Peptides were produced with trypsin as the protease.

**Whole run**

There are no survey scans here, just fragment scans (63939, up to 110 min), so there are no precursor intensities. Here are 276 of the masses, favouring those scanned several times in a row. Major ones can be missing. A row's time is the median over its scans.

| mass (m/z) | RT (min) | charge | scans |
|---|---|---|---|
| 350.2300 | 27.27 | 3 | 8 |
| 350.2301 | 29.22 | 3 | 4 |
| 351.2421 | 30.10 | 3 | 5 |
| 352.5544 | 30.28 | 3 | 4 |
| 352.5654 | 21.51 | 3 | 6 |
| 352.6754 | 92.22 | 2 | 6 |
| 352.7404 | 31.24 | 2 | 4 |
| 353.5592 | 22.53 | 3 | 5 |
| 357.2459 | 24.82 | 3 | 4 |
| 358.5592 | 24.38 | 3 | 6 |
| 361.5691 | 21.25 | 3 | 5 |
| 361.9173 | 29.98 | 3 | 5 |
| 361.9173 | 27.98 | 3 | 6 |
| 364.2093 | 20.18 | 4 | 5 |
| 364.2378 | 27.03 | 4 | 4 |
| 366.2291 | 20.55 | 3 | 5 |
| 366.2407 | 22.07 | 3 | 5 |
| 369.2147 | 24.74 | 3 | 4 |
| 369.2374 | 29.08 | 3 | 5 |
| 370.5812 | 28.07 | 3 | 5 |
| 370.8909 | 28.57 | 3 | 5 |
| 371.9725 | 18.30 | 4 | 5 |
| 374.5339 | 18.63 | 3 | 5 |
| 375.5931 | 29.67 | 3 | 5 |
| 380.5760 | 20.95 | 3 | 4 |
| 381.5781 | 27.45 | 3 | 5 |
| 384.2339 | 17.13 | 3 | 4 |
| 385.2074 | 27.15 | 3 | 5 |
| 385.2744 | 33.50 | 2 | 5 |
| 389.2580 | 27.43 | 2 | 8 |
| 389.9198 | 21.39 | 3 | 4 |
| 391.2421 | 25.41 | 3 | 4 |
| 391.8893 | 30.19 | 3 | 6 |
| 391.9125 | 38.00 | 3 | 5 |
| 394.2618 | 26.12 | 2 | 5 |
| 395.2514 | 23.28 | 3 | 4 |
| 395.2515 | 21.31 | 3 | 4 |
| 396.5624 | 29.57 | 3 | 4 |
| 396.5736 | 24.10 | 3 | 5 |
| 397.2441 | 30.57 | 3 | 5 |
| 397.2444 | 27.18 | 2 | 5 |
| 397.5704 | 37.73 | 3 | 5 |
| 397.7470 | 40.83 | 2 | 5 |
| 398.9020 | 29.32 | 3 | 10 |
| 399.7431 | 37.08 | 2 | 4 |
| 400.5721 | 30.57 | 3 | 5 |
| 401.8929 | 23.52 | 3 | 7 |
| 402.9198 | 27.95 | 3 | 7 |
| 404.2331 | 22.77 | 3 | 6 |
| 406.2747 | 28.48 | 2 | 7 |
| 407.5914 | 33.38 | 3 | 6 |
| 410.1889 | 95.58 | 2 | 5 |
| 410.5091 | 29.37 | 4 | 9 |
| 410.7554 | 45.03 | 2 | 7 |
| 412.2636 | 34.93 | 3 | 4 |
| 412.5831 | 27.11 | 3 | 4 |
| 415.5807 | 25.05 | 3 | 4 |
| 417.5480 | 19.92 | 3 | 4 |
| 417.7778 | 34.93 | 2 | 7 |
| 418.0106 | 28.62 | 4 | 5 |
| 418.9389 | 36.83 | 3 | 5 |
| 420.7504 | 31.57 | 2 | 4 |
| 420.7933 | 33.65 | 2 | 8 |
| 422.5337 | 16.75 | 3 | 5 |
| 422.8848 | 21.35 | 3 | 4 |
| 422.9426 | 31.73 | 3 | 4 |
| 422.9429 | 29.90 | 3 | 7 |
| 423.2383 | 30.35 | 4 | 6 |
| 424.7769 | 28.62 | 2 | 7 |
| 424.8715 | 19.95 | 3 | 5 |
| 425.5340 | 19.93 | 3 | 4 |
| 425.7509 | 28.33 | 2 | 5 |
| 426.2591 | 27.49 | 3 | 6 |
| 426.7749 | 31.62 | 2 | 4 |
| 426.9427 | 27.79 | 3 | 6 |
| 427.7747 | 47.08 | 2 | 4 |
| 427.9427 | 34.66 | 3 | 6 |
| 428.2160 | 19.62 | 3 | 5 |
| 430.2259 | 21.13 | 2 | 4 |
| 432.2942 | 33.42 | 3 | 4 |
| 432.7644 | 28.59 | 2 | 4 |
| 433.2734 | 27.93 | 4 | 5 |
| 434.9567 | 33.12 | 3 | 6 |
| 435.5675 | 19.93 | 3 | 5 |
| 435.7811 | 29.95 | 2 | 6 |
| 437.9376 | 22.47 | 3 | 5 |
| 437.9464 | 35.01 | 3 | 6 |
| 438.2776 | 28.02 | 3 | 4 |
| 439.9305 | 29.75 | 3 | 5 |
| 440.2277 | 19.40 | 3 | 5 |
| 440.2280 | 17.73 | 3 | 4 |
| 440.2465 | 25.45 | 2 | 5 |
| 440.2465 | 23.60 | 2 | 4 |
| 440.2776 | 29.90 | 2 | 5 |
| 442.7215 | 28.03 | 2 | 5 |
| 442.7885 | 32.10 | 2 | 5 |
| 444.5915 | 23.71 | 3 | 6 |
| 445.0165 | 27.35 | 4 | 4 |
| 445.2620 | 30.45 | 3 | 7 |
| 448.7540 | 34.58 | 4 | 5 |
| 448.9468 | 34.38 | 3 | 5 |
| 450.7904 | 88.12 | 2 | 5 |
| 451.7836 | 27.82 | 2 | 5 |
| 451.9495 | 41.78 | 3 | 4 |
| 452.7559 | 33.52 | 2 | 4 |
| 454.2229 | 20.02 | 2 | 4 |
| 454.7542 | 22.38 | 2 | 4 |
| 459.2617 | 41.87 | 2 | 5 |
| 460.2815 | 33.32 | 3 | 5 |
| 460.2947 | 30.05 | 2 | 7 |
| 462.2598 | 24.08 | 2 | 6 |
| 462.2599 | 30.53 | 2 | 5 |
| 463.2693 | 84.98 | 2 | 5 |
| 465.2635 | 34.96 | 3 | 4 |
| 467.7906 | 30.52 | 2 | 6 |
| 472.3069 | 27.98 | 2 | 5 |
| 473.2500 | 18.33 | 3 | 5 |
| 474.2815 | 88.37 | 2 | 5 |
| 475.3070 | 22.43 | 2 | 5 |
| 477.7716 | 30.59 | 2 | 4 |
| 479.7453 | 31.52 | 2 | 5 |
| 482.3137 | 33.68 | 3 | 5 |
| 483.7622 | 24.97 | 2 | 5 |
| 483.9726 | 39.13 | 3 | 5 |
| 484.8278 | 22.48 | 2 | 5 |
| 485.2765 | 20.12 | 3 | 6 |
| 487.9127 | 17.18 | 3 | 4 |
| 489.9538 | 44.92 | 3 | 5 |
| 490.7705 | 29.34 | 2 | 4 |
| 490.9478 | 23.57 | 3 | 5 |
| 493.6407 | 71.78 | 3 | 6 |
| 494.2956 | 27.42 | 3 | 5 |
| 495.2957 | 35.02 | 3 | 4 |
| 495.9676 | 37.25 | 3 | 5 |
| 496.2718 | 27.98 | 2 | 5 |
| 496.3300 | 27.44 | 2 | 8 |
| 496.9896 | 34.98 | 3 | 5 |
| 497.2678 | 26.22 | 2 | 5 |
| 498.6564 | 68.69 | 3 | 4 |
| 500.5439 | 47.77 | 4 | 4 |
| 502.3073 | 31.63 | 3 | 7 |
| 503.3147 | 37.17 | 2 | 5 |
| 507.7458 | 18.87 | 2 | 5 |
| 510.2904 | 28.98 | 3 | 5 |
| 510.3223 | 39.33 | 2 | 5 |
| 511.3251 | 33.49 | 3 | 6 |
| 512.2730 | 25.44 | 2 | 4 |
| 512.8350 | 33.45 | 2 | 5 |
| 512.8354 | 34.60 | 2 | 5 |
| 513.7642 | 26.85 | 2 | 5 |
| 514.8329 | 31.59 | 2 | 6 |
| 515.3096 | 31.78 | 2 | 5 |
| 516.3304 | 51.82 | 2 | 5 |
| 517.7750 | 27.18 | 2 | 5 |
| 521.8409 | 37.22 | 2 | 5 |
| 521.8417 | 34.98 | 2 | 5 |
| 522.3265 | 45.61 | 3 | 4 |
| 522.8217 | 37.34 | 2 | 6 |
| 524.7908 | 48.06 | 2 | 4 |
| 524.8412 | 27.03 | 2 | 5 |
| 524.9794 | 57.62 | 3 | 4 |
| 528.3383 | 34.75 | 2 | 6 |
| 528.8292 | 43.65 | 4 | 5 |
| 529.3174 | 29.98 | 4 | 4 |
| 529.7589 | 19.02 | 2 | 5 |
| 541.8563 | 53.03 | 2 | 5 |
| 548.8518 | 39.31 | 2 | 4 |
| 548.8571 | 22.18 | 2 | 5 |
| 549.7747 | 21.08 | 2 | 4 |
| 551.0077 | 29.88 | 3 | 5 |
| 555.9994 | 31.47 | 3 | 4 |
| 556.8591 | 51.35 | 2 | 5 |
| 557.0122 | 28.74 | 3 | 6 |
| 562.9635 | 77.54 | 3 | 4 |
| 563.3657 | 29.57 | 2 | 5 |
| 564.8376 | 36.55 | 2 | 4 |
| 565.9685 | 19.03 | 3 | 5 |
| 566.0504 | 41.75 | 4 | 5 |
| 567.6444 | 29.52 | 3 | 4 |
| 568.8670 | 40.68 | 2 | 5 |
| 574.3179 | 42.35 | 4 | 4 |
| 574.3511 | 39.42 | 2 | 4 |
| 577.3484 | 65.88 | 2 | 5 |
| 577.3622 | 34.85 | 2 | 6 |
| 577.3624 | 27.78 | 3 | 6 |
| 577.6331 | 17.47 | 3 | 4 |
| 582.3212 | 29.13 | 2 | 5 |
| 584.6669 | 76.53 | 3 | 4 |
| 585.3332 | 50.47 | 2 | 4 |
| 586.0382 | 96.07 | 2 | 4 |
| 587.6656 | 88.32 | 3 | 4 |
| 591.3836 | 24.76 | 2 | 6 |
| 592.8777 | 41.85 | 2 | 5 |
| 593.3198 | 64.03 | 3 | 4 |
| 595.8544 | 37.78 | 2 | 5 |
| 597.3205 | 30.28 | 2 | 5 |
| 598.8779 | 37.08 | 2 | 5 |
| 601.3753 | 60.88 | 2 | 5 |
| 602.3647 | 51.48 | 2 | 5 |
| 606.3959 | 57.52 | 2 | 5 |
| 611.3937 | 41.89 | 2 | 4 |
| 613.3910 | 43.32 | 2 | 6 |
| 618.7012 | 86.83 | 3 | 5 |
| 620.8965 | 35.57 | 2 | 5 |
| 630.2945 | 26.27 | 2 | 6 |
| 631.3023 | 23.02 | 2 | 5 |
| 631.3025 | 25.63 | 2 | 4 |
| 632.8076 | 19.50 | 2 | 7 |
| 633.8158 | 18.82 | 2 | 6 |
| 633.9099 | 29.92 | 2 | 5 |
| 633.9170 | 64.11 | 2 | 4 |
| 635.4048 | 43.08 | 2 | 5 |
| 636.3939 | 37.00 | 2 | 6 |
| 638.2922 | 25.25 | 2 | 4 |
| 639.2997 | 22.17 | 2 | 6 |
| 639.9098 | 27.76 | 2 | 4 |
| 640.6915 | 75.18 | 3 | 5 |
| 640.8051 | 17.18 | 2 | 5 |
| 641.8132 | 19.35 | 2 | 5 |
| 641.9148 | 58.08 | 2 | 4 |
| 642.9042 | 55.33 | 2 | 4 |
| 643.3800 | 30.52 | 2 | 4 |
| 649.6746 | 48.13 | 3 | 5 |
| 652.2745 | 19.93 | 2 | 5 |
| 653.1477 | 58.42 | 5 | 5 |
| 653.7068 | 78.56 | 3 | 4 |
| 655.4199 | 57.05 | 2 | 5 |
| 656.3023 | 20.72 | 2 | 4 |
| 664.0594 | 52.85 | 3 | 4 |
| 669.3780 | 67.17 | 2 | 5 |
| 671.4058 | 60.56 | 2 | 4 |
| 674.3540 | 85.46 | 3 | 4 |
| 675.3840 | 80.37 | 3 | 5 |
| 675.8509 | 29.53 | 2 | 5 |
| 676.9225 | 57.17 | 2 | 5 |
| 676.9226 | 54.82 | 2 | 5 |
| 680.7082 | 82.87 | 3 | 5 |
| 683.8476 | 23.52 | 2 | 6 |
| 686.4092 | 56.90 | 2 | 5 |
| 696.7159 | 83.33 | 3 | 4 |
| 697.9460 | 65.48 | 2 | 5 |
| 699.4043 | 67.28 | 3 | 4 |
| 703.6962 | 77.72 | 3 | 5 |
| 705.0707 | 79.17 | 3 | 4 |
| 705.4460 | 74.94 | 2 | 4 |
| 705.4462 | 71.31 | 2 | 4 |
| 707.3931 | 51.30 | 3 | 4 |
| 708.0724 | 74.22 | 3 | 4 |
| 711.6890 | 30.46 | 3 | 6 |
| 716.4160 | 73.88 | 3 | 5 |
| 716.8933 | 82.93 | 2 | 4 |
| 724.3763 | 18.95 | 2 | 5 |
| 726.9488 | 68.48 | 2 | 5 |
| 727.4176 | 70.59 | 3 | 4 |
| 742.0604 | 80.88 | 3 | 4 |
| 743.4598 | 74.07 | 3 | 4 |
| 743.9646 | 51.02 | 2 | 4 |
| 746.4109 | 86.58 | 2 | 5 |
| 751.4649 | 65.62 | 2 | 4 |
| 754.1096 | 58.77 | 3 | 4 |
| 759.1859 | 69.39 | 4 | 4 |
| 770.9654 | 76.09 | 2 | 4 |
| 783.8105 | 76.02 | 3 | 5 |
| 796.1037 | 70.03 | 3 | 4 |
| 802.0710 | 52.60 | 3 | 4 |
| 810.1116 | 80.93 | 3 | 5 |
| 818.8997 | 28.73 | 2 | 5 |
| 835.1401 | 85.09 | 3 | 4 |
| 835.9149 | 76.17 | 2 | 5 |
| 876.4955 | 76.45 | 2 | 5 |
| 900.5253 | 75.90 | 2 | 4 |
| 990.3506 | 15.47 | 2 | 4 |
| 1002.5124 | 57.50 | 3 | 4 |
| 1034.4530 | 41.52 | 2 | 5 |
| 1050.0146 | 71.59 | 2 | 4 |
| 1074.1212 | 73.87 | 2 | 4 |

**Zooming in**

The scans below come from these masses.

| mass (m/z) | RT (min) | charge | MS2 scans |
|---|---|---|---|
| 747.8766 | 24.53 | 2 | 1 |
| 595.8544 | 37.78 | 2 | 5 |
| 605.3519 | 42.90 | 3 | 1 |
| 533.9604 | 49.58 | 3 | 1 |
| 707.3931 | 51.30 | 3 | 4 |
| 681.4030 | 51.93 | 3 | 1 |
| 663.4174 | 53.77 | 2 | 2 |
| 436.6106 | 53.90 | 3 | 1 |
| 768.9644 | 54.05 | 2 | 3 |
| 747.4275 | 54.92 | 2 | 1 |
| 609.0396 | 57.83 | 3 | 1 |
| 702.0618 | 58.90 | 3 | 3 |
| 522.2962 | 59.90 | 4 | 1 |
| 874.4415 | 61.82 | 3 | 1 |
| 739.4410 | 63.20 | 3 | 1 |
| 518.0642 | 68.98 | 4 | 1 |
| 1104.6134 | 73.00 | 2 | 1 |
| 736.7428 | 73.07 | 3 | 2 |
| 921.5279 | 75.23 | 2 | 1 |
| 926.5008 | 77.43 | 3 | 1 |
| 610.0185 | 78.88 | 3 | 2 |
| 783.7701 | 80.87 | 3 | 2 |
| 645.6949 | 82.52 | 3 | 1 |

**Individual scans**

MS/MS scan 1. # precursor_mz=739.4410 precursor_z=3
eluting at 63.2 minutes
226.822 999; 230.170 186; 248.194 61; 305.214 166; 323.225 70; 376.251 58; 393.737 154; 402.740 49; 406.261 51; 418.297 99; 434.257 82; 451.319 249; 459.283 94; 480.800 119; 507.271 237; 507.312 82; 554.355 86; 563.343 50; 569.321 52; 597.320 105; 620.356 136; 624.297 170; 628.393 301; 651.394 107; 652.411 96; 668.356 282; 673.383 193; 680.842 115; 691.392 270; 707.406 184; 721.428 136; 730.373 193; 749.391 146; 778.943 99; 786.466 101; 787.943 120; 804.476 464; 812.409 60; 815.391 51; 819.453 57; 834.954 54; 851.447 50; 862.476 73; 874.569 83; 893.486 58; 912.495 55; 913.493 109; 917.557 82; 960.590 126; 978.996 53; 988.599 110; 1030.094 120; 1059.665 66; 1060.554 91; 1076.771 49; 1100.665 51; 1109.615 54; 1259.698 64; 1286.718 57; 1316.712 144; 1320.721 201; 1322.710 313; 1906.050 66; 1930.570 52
Proposed peptides:
1. (+304.21)-LEK(+304.21)QPVFDAEK(+304.21) (confidence 65%)
Peak assignments:
  305.214 tag ion
  418.297 b1
  451.319 y1
  554.355 b4^2
  651.394 y3
  652.411 b6^2
  749.391 y4-NH3
  913.493 y5
  1109.615 y7

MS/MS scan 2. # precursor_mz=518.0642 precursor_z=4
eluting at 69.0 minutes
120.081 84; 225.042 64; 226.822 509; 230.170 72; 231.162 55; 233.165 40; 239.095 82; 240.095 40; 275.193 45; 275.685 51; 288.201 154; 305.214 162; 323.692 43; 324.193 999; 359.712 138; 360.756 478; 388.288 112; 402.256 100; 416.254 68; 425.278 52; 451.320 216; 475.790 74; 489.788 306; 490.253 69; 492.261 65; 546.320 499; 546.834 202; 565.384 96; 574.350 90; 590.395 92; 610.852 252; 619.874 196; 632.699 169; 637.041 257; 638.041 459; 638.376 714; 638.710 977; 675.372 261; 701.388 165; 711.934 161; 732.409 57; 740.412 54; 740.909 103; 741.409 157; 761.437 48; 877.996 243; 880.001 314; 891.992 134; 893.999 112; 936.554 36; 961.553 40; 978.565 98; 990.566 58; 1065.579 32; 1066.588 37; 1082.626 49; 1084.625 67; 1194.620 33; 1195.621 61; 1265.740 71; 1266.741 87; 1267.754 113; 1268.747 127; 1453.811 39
Proposed peptides:
1. (+304.21)-RADAIFIEELRK(+304.21) (confidence 99%)
Peak assignments:
  120.081 immonium F
  231.162 b1^2
  305.214 tag ion
  324.193 b3^2
  359.712 b4^2
  360.756 y3^2
  416.254 b5^2
  425.278 y4^2
  451.320 y1
  489.788 b6^2
  590.395 y2-NH3
  610.852 b8^2
  619.874 y7^2
  675.372 b9^2
  701.388 b4-NH3
  711.934 y9^2
  978.565 b6

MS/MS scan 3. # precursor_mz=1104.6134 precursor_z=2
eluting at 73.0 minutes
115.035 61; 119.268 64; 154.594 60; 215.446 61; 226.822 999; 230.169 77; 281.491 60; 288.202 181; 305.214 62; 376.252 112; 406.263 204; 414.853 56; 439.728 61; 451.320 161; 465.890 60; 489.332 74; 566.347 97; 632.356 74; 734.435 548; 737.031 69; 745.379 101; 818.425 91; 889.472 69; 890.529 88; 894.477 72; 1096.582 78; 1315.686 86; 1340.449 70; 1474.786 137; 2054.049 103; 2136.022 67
Proposed peptides:
1. (+304.21)-TPEWASQITGVPADK(+304.21) (confidence 99%)
Peak assignments:
  305.214 tag ion
  406.263 b1
  451.320 y1
  566.347 y2
  632.356 b3
  734.435 y4
  889.472 b5
  890.529 y6
  1474.786 b11

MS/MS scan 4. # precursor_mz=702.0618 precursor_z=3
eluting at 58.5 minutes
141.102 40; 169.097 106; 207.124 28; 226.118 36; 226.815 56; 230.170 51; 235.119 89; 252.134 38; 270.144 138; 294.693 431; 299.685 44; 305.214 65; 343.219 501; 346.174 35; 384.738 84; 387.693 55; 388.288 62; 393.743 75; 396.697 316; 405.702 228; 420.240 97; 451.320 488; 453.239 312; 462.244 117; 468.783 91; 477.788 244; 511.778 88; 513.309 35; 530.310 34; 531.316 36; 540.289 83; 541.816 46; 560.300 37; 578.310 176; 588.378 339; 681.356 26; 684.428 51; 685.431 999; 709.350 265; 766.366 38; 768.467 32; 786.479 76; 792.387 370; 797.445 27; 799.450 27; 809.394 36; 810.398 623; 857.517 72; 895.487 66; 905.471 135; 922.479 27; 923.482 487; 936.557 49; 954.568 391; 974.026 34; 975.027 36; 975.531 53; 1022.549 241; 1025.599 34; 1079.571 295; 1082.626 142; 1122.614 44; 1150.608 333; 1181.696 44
Proposed peptides:
1. (+304.21)-DGTMTLVGAPATPHK(+304.21) (confidence 99%)
Peak assignments:
  141.102 internal-AP-CO
  169.097 internal-AP
  207.124 internal-PH-CO
  226.118 internal-GAP
  235.119 internal-PH
  252.134 internal-PAT-H2O
  270.144 internal-PAT
  294.693 y2^2
  305.214 tag ion
  343.219 y3^2
  384.738 y4-H2O^2
  393.743 y4^2
  420.240 b1
  451.320 y1
  468.783 y6-H2O^2
  477.788 y6^2
  513.309 y7^2
  541.816 y8^2
  560.300 b3-H2O
  578.310 b3
  588.378 y2
  681.356 a4
  685.431 y3
  709.350 b4
  768.467 y4-H2O
  786.479 y4
  792.387 b5-H2O
  810.398 b5
  857.517 y5
  895.487 a6
  905.471 b6-H2O
  923.482 b6
  936.557 y6-H2O
  954.568 y6
  1022.549 b7
  1025.599 y7
  1079.571 b8
  1082.626 y8
  1122.614 a9
  1150.608 b9
  1181.696 y9

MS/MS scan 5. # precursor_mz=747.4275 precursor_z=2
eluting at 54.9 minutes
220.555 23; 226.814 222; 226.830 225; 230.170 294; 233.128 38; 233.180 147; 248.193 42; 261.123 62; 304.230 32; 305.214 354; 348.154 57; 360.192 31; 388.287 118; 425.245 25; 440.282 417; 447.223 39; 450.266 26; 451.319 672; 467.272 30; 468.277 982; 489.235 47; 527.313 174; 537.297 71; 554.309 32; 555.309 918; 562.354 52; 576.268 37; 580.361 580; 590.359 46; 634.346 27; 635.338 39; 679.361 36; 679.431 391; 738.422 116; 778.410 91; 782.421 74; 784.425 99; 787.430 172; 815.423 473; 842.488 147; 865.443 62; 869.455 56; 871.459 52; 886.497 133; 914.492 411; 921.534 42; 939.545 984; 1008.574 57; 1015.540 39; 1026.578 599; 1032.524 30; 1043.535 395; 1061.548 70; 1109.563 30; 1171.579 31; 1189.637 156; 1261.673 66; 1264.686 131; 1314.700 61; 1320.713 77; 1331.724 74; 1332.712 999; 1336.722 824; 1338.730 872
Proposed peptides:
1. (+304.21)-YSPYVEK(+304.21) (confidence 99%)
Peak assignments:
  233.128 internal-PY-CO
  261.123 internal-PY
  305.214 tag ion
  348.154 internal-SPY
  360.192 internal-PYV
  440.282 a1
  447.223 internal-SPYV
  451.319 y1
  468.277 b1
  489.235 internal-PYVE
  527.313 a2
  537.297 b2-H2O
  555.309 b2
  562.354 y2-H2O
  580.361 y2
  634.346 b3-H2O
  679.431 y3
  738.422 precursor-H2O^2
  787.430 a4
  815.423 b4
  842.488 y4
  886.497 a5
  914.492 b5
  921.534 y5-H2O
  939.545 y5
  1008.574 y6-H2O
  1015.540 a6
  1026.578 y6
  1043.535 b6

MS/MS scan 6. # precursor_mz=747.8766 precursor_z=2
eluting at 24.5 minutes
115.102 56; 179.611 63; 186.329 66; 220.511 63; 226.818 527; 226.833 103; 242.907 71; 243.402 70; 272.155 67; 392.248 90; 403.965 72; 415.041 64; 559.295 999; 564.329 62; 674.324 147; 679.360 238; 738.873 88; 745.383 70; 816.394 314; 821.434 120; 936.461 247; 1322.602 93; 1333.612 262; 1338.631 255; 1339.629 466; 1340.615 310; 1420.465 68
Proposed peptides:
1. (+304.21)-SATDAAN(+0.98)AAQNR (confidence 85%)
Peak assignments:
  392.248 b1
  559.295 y5
  564.329 b3
  674.324 y6
  679.360 b4
  738.873 precursor-H2O^2
  816.394 y8
  821.434 b6
  936.461 b7

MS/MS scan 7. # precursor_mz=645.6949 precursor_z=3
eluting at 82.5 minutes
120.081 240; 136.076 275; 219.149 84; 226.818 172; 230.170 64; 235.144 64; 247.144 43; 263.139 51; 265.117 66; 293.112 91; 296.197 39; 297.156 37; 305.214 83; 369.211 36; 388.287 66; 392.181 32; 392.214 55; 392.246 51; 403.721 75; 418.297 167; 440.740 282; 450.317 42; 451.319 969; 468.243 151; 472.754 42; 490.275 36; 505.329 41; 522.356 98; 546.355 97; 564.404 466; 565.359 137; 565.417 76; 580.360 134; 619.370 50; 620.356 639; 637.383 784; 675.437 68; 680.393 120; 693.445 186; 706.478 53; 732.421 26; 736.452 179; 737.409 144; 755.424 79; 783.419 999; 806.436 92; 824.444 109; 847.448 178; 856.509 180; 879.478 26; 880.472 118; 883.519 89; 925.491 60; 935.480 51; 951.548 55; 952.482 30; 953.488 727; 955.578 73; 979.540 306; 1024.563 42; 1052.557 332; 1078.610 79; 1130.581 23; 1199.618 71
Proposed peptides:
1. (+304.21)-LFN(+0.98)GSEVFVGEK(+304.21) (confidence 99%)
Peak assignments:
  120.081 immonium F
  219.149 internal-VF-CO
  247.144 internal-VF
  305.214 tag ion
  418.297 b1
  451.319 y1
  580.360 y2
  619.370 y3-H2O
  620.356 y3-NH3
  637.383 y3
  680.393 b3
  736.452 y4
  737.409 b4
  806.436 b5-H2O
  824.444 b5
  883.519 y5
  925.491 a6
  935.480 b6-H2O
  953.488 b6
  1024.563 a7
  1052.557 b7
  1199.618 b8

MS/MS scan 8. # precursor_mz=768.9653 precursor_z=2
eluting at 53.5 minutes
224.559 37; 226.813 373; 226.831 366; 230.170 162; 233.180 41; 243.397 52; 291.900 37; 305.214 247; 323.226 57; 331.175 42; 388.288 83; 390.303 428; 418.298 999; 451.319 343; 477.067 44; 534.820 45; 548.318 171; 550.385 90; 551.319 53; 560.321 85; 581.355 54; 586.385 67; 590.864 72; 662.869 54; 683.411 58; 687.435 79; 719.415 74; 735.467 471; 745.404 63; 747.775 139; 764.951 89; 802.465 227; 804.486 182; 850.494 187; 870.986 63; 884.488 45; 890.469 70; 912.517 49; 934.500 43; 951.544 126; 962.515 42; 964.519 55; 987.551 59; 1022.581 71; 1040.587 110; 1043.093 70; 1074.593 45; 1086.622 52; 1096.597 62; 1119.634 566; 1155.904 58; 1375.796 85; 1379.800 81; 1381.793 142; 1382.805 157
Proposed peptides:
1. (+304.21)-LPATDGQVK(+304.21) (confidence 99%)
Peak assignments:
  305.214 tag ion
  390.303 a1
  418.298 b1
  451.319 y1
  550.385 y2
  551.319 y8-H2O^2
  560.321 y8^2
  586.385 b3
  687.435 b4
  735.467 y4
  802.465 b5
  850.494 y5
  951.544 y6
  987.551 b7
  1022.581 y7
  1086.622 b8
  1119.634 y8

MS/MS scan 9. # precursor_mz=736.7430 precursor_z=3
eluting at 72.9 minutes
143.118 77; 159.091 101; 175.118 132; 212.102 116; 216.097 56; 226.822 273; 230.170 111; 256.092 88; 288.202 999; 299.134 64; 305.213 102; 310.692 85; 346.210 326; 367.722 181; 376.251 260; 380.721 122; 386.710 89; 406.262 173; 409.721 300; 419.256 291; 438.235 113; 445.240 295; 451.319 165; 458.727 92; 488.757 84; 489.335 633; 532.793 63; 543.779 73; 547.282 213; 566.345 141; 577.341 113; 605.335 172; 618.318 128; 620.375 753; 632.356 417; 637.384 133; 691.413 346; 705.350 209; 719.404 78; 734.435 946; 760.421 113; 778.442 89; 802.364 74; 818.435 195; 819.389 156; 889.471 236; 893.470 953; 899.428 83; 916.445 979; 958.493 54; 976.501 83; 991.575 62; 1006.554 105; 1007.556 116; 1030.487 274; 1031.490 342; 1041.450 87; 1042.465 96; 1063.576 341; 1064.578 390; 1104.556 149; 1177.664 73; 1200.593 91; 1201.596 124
Same neutral mass as scan 3, in a different charge state and at about the same time. The peaks in common include scan 3's b1, b3, b5, y1, y2 and y4.
Proposed peptides:
1. (+304.21)-TPEWASQITGVPADK(+304.21) (confidence 99%)
Peak assignments:
  159.091 immonium W
  305.213 tag ion
  367.722 y4^2
  406.262 b1
  451.319 y1
  566.345 y2
  632.356 b3
  637.384 y3
  734.435 y4
  818.435 b4
  889.471 b5
  893.470 y14-NH3^2
  958.493 b6-H2O
  976.501 b6
  991.575 y7
  1104.556 b7
Probable second peptide in the scan: (+304.21)-AIMASDLGLNPNSAGSDIR (3+), giving y1 175.118, y2 288.202, b2 489.335, y5 547.282, y6 618.318, b3 620.375, b4 691.413, y7 705.350, b5 778.442, y8 819.389, y9 916.445, b7 1006.554, y10 1030.487, b8 1063.576, y12 1200.593

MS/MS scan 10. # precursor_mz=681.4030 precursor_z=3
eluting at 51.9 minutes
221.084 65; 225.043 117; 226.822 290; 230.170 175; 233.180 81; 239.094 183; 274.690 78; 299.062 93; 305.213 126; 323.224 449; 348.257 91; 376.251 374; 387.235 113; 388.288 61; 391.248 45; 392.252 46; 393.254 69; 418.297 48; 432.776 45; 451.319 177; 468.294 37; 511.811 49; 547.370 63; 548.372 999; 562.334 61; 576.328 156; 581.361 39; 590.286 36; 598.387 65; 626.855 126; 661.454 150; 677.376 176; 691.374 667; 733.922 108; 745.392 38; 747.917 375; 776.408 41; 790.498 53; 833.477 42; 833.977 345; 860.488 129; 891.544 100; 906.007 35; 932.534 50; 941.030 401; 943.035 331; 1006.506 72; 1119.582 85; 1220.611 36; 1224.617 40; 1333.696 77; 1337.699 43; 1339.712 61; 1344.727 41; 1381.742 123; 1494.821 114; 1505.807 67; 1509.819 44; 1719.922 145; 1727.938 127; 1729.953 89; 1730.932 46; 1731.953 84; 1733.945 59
Proposed peptides: no confident match

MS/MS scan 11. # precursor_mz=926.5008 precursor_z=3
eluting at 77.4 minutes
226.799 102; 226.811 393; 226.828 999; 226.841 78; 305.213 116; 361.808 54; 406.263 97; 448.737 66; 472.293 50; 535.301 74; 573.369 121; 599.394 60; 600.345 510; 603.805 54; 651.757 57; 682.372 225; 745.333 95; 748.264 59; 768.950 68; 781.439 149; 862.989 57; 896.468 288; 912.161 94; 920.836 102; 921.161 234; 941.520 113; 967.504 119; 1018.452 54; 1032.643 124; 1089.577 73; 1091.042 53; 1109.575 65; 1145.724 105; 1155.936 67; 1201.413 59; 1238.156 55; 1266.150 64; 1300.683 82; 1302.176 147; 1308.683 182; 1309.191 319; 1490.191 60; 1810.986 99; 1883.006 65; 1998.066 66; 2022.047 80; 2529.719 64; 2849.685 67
Proposed peptides:
1. (+304.21)-TEFVDASTSFNELK(+304.21)PSALGR (confidence 99%)
Peak assignments:
  305.213 tag ion
  406.263 b1
  535.301 b2
  573.369 y8^2
  600.345 y6
  682.372 b3
  781.439 b4
  896.468 b5
  920.836 precursor-NH3^3
  941.520 y15^2
  967.504 b6
  1032.643 y7
  1089.577 b14^2
  1145.724 y8
  1302.176 b19^2
  1810.986 y14

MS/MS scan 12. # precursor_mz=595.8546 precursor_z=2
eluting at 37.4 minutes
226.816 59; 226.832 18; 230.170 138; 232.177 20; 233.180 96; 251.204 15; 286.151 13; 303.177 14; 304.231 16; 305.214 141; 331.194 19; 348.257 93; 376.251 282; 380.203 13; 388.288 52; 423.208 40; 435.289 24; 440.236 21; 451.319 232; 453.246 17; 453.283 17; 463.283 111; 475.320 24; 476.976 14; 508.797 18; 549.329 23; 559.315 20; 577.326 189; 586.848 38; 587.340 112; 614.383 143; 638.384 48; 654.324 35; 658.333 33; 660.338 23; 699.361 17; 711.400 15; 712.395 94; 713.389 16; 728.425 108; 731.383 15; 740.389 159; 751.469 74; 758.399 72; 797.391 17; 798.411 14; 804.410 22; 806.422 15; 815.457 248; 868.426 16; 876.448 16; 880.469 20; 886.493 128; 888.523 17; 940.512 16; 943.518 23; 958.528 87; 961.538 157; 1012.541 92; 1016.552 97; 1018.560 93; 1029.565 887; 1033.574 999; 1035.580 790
Proposed peptides:
1. (+304.21)-AVYLHQR (confidence 90%)
Peak assignments:
  286.151 y2-NH3
  303.177 y2
  305.214 tag ion
  348.257 a1
  376.251 b1
  423.208 y3-NH3
  440.236 y3
  475.320 b2
  508.797 b6^2
  586.848 precursor-H2O^2
  587.340 precursor-NH3^2
  638.384 b3
  699.361 y5-NH3
  751.469 b4
  815.457 y6
  888.523 b5

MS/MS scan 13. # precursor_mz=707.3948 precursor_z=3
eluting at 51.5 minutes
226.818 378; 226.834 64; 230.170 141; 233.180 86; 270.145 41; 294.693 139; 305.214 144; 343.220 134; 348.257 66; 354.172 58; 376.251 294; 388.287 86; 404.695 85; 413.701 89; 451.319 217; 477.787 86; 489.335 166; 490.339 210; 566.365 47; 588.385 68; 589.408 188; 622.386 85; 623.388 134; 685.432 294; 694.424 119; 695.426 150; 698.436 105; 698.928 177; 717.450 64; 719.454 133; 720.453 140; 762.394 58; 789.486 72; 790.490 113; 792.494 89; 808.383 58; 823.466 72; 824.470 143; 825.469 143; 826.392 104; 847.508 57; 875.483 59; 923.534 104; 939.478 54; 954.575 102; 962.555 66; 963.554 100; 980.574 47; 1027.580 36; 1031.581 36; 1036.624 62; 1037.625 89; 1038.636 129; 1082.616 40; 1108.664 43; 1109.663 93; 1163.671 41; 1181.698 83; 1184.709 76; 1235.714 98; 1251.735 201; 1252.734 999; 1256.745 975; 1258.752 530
Against scan 4, this peptide measures about 16.00 Da heavier. The peaks in common include scan 4's y2, y2^2, y3, y3^2, y6, y6^2, y8 and y9. Moved by the same mass: that scan's b5 to 826.392, b6 to 939.478.
Proposed peptides:
1. (+304.21)-DGTM(+15.99)TLVGAPATPHK(+304.21) (confidence 99%)
Peak assignments:
  294.693 y2^2
  305.214 tag ion
  343.220 y3^2
  451.319 y1
  477.787 y6^2
  588.385 y2
  685.432 y3
  762.394 b5-CH4SO
  808.383 b5-H2O
  826.392 b5
  875.483 b6-CH4SO
  939.478 b6
  954.575 y6
  1082.616 y8
  1181.698 y9

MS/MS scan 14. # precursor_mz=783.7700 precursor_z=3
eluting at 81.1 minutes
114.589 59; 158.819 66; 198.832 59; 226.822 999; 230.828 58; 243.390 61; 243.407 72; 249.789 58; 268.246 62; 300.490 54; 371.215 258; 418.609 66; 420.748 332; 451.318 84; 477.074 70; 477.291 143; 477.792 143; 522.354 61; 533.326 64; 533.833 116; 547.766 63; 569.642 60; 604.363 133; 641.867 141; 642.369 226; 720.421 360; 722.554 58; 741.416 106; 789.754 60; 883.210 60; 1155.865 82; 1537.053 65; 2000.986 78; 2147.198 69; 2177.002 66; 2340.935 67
Proposed peptides:
1. (+304.21)-LDAHVLITDLSM(+15.99)PGDK(+304.21) (confidence 99%)
Peak assignments:
  371.215 b4^2
  420.748 b5^2
  451.318 y1
  477.291 b6^2
  477.792 b6^2 isotope
  533.326 b2
  533.833 b7^2
  604.363 b3
  641.867 b9^2
  720.421 y4
  741.416 b4

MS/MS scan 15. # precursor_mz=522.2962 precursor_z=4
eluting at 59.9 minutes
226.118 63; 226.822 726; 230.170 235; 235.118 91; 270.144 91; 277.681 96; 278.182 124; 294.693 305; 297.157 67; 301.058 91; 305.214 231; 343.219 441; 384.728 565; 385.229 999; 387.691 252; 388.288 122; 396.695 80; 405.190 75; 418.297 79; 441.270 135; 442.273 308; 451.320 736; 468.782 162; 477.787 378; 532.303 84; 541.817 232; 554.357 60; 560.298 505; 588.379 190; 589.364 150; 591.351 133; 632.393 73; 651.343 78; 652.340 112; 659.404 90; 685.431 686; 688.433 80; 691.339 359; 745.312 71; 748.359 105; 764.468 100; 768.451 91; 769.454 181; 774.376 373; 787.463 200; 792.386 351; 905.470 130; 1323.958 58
Relative to scan 4, this peptide measures about 18.01 Da lighter. Shared peaks include scan 4's y1, y2, y2^2, y3, y3^2, y6^2 and y8^2. Shifted by that mass: that scan's b3 to 560.298, b4 to 691.339, b5 to 792.386, b6 to 905.470.
Proposed peptides:
1. (+304.21)-D(-18.01)GTMTLVGAPATPHK(+304.21) (confidence 50%)
2. (+304.21)-DGT(-18.01)MTLVGAPATPHK(+304.21) (confidence 35%)
Peak assignments (first sequence):
  226.118 internal-GAP
  235.118 internal-PH
  270.144 internal-PAT
  294.693 y2^2
  297.157 internal-GAPA
  305.214 tag ion
  343.219 y3^2
  385.229 y4-NH3^2
  451.320 y1
  468.782 y6-H2O^2
  477.787 y6^2
  532.303 a3
  541.817 y8^2
  560.298 b3
  588.379 y2
  591.351 y9^2
  685.431 y3
  691.339 b4
  769.454 y4-NH3
  774.376 b5-H2O
  792.386 b5
  905.470 b6

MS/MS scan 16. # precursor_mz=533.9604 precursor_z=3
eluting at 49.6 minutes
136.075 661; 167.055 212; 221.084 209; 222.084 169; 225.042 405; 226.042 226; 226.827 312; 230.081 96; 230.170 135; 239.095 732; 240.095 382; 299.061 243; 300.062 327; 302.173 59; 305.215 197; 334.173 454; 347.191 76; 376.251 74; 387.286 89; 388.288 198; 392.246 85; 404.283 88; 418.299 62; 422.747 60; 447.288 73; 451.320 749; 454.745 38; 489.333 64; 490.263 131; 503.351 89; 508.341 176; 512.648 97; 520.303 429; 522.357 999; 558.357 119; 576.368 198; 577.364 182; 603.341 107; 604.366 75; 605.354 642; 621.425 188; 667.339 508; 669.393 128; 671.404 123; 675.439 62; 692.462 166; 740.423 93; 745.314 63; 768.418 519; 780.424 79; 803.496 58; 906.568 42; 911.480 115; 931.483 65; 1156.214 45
Proposed peptides:
1. (+304.21)-AASAYYM(+15.99)AK(+304.21) (confidence 99%)
Peak assignments:
  136.075 immonium Y
  305.215 tag ion
  376.251 b1
  447.288 b2
  451.320 y1
  522.357 y2
  577.364 a4
  605.354 b4
  669.393 y3
  740.423 a5
  768.418 b5
  931.483 b6

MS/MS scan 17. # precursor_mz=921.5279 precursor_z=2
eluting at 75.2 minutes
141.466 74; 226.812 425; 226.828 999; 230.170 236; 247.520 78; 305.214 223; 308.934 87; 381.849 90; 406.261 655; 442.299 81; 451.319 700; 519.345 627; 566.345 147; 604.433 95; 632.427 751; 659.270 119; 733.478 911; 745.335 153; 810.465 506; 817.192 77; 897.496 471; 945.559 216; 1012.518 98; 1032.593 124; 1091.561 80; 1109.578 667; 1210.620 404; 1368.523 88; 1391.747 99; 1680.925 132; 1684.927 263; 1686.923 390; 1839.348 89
Proposed peptides:
1. (+304.21)-TLITPDSPFDK(+304.21) (confidence 99%)
Peak assignments:
  305.214 tag ion
  406.261 b1
  451.319 y1
  519.345 b2
  566.345 y2
  604.433 a3
  632.427 b3
  659.270 internal-PDSPFD
  733.478 b4
  810.465 y4
  897.496 y5
  945.559 b6
  1012.518 y6
  1032.593 b7
  1091.561 y7-H2O
  1109.578 y7
  1210.620 y8
  1391.747 b10

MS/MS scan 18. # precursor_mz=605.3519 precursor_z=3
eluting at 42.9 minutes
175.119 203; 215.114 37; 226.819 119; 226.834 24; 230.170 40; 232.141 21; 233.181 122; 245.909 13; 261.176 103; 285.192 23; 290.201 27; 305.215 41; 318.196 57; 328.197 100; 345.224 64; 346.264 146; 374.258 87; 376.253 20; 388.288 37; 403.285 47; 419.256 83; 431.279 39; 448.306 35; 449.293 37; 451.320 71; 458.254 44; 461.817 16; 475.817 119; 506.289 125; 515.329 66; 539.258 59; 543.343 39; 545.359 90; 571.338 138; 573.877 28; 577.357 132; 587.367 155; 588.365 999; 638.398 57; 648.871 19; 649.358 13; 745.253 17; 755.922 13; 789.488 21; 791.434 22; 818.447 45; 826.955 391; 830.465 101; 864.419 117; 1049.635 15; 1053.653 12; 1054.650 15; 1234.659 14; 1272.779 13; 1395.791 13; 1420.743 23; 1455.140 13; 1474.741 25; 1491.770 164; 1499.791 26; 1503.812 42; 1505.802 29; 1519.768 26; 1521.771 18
Proposed peptides:
1. (+304.21)-NVK(+304.21)PVEYNSR (confidence 99%)
Peak assignments:
  175.119 y1
  305.215 tag ion
  419.256 b1
  475.817 b3^2
  539.258 y4
  573.877 b5^2
  638.398 b6^2
  648.871 y8^2
  864.419 y7
  1395.791 y9

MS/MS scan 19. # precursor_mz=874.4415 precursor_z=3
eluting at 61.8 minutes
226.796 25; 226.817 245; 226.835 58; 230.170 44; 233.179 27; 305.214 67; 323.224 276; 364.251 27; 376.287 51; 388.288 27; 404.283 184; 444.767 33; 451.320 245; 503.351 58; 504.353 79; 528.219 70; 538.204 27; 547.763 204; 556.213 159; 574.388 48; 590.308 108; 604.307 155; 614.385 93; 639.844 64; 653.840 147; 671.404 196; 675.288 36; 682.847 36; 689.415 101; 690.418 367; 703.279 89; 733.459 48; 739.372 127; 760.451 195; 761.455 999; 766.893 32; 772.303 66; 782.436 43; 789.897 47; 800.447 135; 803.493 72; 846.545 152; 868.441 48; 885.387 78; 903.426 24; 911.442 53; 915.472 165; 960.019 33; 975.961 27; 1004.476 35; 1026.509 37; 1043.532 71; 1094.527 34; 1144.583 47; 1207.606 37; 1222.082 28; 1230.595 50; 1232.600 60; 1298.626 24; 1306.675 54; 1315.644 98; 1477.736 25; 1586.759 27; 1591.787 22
Proposed peptides:
1. (+304.21)-YN(-17.03)GTHFSIVGNTQDEGYK(+304.21) (confidence 65%)
Peak assignments:
  305.214 tag ion
  451.320 y1
  547.763 b7^2
  604.307 b8^2
  614.385 y2
  653.840 b9^2
  671.404 y3
  739.372 b11^2
  782.436 y4-H2O
  789.897 b12^2
  800.447 y4
  868.441 precursor-H2O^3
  911.442 b14^2
  915.472 y5
  975.961 b15^2
  1004.476 b16^2
  1026.509 y6-NH3
  1043.532 y6
  1094.527 b7
  1144.583 y7
  1207.606 b8
  1298.626 y9-NH3
  1306.675 b9
  1315.644 y9
  1477.736 b11

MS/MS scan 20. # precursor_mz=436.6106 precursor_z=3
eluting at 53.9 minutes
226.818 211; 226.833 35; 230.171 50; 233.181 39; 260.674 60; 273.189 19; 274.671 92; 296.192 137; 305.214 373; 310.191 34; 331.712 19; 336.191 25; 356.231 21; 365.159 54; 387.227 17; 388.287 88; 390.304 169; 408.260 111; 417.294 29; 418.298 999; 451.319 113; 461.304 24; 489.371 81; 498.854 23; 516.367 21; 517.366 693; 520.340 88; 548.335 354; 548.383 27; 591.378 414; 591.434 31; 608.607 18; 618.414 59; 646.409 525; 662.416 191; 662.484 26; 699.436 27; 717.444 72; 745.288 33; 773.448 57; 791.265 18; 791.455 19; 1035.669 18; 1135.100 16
Proposed peptides:
1. (+304.21)-LVEAAS(-18.01)K(+304.21) (confidence 90%)
Peak assignments:
  260.674 y2^2
  296.192 y3^2
  305.214 tag ion
  331.712 y4^2
  387.227 y5-H2O^2
  390.304 a1
  418.298 b1
  451.319 y1
  489.371 a2
  517.366 b2
  520.340 y2
  591.378 y3
  618.414 a3
  646.409 b3
  662.416 y4
  699.436 b4-H2O
  717.444 b4
  773.448 y5-H2O
  791.455 y5

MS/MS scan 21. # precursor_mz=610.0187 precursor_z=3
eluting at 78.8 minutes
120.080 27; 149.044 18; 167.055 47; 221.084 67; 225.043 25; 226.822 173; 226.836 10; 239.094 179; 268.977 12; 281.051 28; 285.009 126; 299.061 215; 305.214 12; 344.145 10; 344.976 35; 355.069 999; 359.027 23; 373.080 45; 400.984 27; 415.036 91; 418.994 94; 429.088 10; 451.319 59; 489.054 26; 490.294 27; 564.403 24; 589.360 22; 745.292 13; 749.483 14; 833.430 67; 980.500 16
Proposed peptides:
1. (+304.21)-GQVEDFVNAIK(+304.21) (confidence 90%)
Peak assignments:
  120.080 immonium F
  305.214 tag ion
  451.319 y1
  490.294 b2
  564.403 y2
  589.360 b3
  749.483 y4
  833.430 b5
  980.500 b6

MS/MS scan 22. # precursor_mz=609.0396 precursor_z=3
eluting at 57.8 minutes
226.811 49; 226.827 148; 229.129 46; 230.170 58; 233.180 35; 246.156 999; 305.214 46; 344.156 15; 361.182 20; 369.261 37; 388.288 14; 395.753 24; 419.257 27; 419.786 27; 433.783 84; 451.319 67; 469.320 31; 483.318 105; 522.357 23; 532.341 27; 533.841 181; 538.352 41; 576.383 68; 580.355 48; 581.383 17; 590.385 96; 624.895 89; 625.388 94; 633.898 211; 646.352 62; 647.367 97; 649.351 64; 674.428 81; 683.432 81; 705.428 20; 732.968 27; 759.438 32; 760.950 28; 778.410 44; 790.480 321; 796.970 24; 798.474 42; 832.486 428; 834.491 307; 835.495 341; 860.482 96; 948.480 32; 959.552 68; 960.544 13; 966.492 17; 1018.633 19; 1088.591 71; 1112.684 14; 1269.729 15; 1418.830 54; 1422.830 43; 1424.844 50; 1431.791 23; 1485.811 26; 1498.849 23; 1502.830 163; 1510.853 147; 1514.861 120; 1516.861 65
Proposed peptides:
1. (+304.21)-K(+304.21)EVTISVVDAR (confidence 99%)
Peak assignments:
  229.129 y2-NH3
  246.156 y2
  305.214 tag ion
  344.156 y3-NH3
  361.182 y3
  369.261 b1^2
  433.783 b2^2
  483.318 b3^2
  533.841 b4^2
  581.383 b5-H2O^2
  590.385 b5^2
  624.895 b6-H2O^2
  625.388 b6-NH3^2
  633.898 b6^2
  646.352 y6
  674.428 b7-H2O^2
  683.432 b7^2
  732.968 b8^2
  759.438 y7
  790.480 b9^2
  860.482 y8
  959.552 y9
  1088.591 y10

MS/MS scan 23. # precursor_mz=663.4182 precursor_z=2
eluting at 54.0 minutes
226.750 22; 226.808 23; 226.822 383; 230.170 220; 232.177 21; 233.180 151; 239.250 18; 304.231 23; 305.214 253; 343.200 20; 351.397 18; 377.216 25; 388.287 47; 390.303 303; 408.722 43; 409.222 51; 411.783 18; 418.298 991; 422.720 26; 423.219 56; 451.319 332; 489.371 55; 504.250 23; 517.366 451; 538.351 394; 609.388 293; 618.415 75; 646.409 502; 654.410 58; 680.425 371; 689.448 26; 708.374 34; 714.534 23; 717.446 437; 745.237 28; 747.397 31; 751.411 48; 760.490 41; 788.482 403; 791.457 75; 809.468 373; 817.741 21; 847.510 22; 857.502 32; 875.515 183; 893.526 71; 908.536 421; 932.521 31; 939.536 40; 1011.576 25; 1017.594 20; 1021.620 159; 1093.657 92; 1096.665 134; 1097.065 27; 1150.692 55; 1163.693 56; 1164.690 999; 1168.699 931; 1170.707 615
Relative to scan 20, the neutral mass is about 18.01 Da heavier. Shared peaks include that scan's b1, b2, b3, b4 and y1. Shifted by that mass: that scan's y2 to 538.351, y3 to 609.388, y4 to 680.425, y5 to 809.468.
Proposed peptides:
1. (+304.21)-LVEAASK(+304.21) (confidence 99%)
Peak assignments:
  305.214 tag ion
  390.303 a1
  418.298 b1
  451.319 y1
  489.371 a2
  517.366 b2
  538.351 y2
  609.388 y3
  618.415 a3
  646.409 b3
  654.410 precursor-H2O^2
  680.425 y4
  689.448 a4
  717.446 b4
  760.490 a5
  788.482 b5
  791.457 y5-H2O
  809.468 y5
  857.502 b6-H2O
  875.515 b6
  908.536 y6

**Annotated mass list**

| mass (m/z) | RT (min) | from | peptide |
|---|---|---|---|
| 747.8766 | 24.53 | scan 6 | (+304.21)-SATDAAN(+0.98)AAQNR |
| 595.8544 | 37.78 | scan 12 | (+304.21)-AVYLHQR |
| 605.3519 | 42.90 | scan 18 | (+304.21)-NVK(+304.21)PVEYNSR |
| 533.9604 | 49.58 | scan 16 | (+304.21)-AASAYYM(+15.99)AK(+304.21) |
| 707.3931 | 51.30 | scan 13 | (+304.21)-DGTM(+15.99)TLVGAPATPHK(+304.21) |
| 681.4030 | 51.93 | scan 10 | unassigned |
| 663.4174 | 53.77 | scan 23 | (+304.21)-LVEAASK(+304.21) |
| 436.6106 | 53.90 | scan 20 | (+304.21)-LVEAAS(-18.01)K(+304.21) |
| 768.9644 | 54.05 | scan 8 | (+304.21)-LPATDGQVK(+304.21) |
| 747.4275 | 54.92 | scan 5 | (+304.21)-YSPYVEK(+304.21) |
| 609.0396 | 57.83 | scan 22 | (+304.21)-K(+304.21)EVTISVVDAR |
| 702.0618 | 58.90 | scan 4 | (+304.21)-DGTMTLVGAPATPHK(+304.21) |
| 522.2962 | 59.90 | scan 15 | (+304.21)-D(-18.01)GTMTLVGAPATPHK(+304.21) (site uncertain) |
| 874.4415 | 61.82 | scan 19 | (+304.21)-YN(-17.03)GTHFSIVGNTQDEGYK(+304.21) (uncertain) |
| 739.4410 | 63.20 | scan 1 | (+304.21)-LEK(+304.21)QPVFDAEK(+304.21) (uncertain) |
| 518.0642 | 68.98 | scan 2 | (+304.21)-RADAIFIEELRK(+304.21) |
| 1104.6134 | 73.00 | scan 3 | (+304.21)-TPEWASQITGVPADK(+304.21) |
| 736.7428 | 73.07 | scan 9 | (+304.21)-TPEWASQITGVPADK(+304.21) |
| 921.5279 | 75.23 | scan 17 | (+304.21)-TLITPDSPFDK(+304.21) |
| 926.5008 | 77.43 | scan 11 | (+304.21)-TEFVDASTSFNELK(+304.21)PSALGR |
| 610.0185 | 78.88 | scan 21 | (+304.21)-GQVEDFVNAIK(+304.21) |
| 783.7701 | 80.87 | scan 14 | (+304.21)-LDAHVLITDLSM(+15.99)PGDK(+304.21) |
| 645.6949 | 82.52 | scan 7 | (+304.21)-LFN(+0.98)GSEVFVGEK(+304.21) |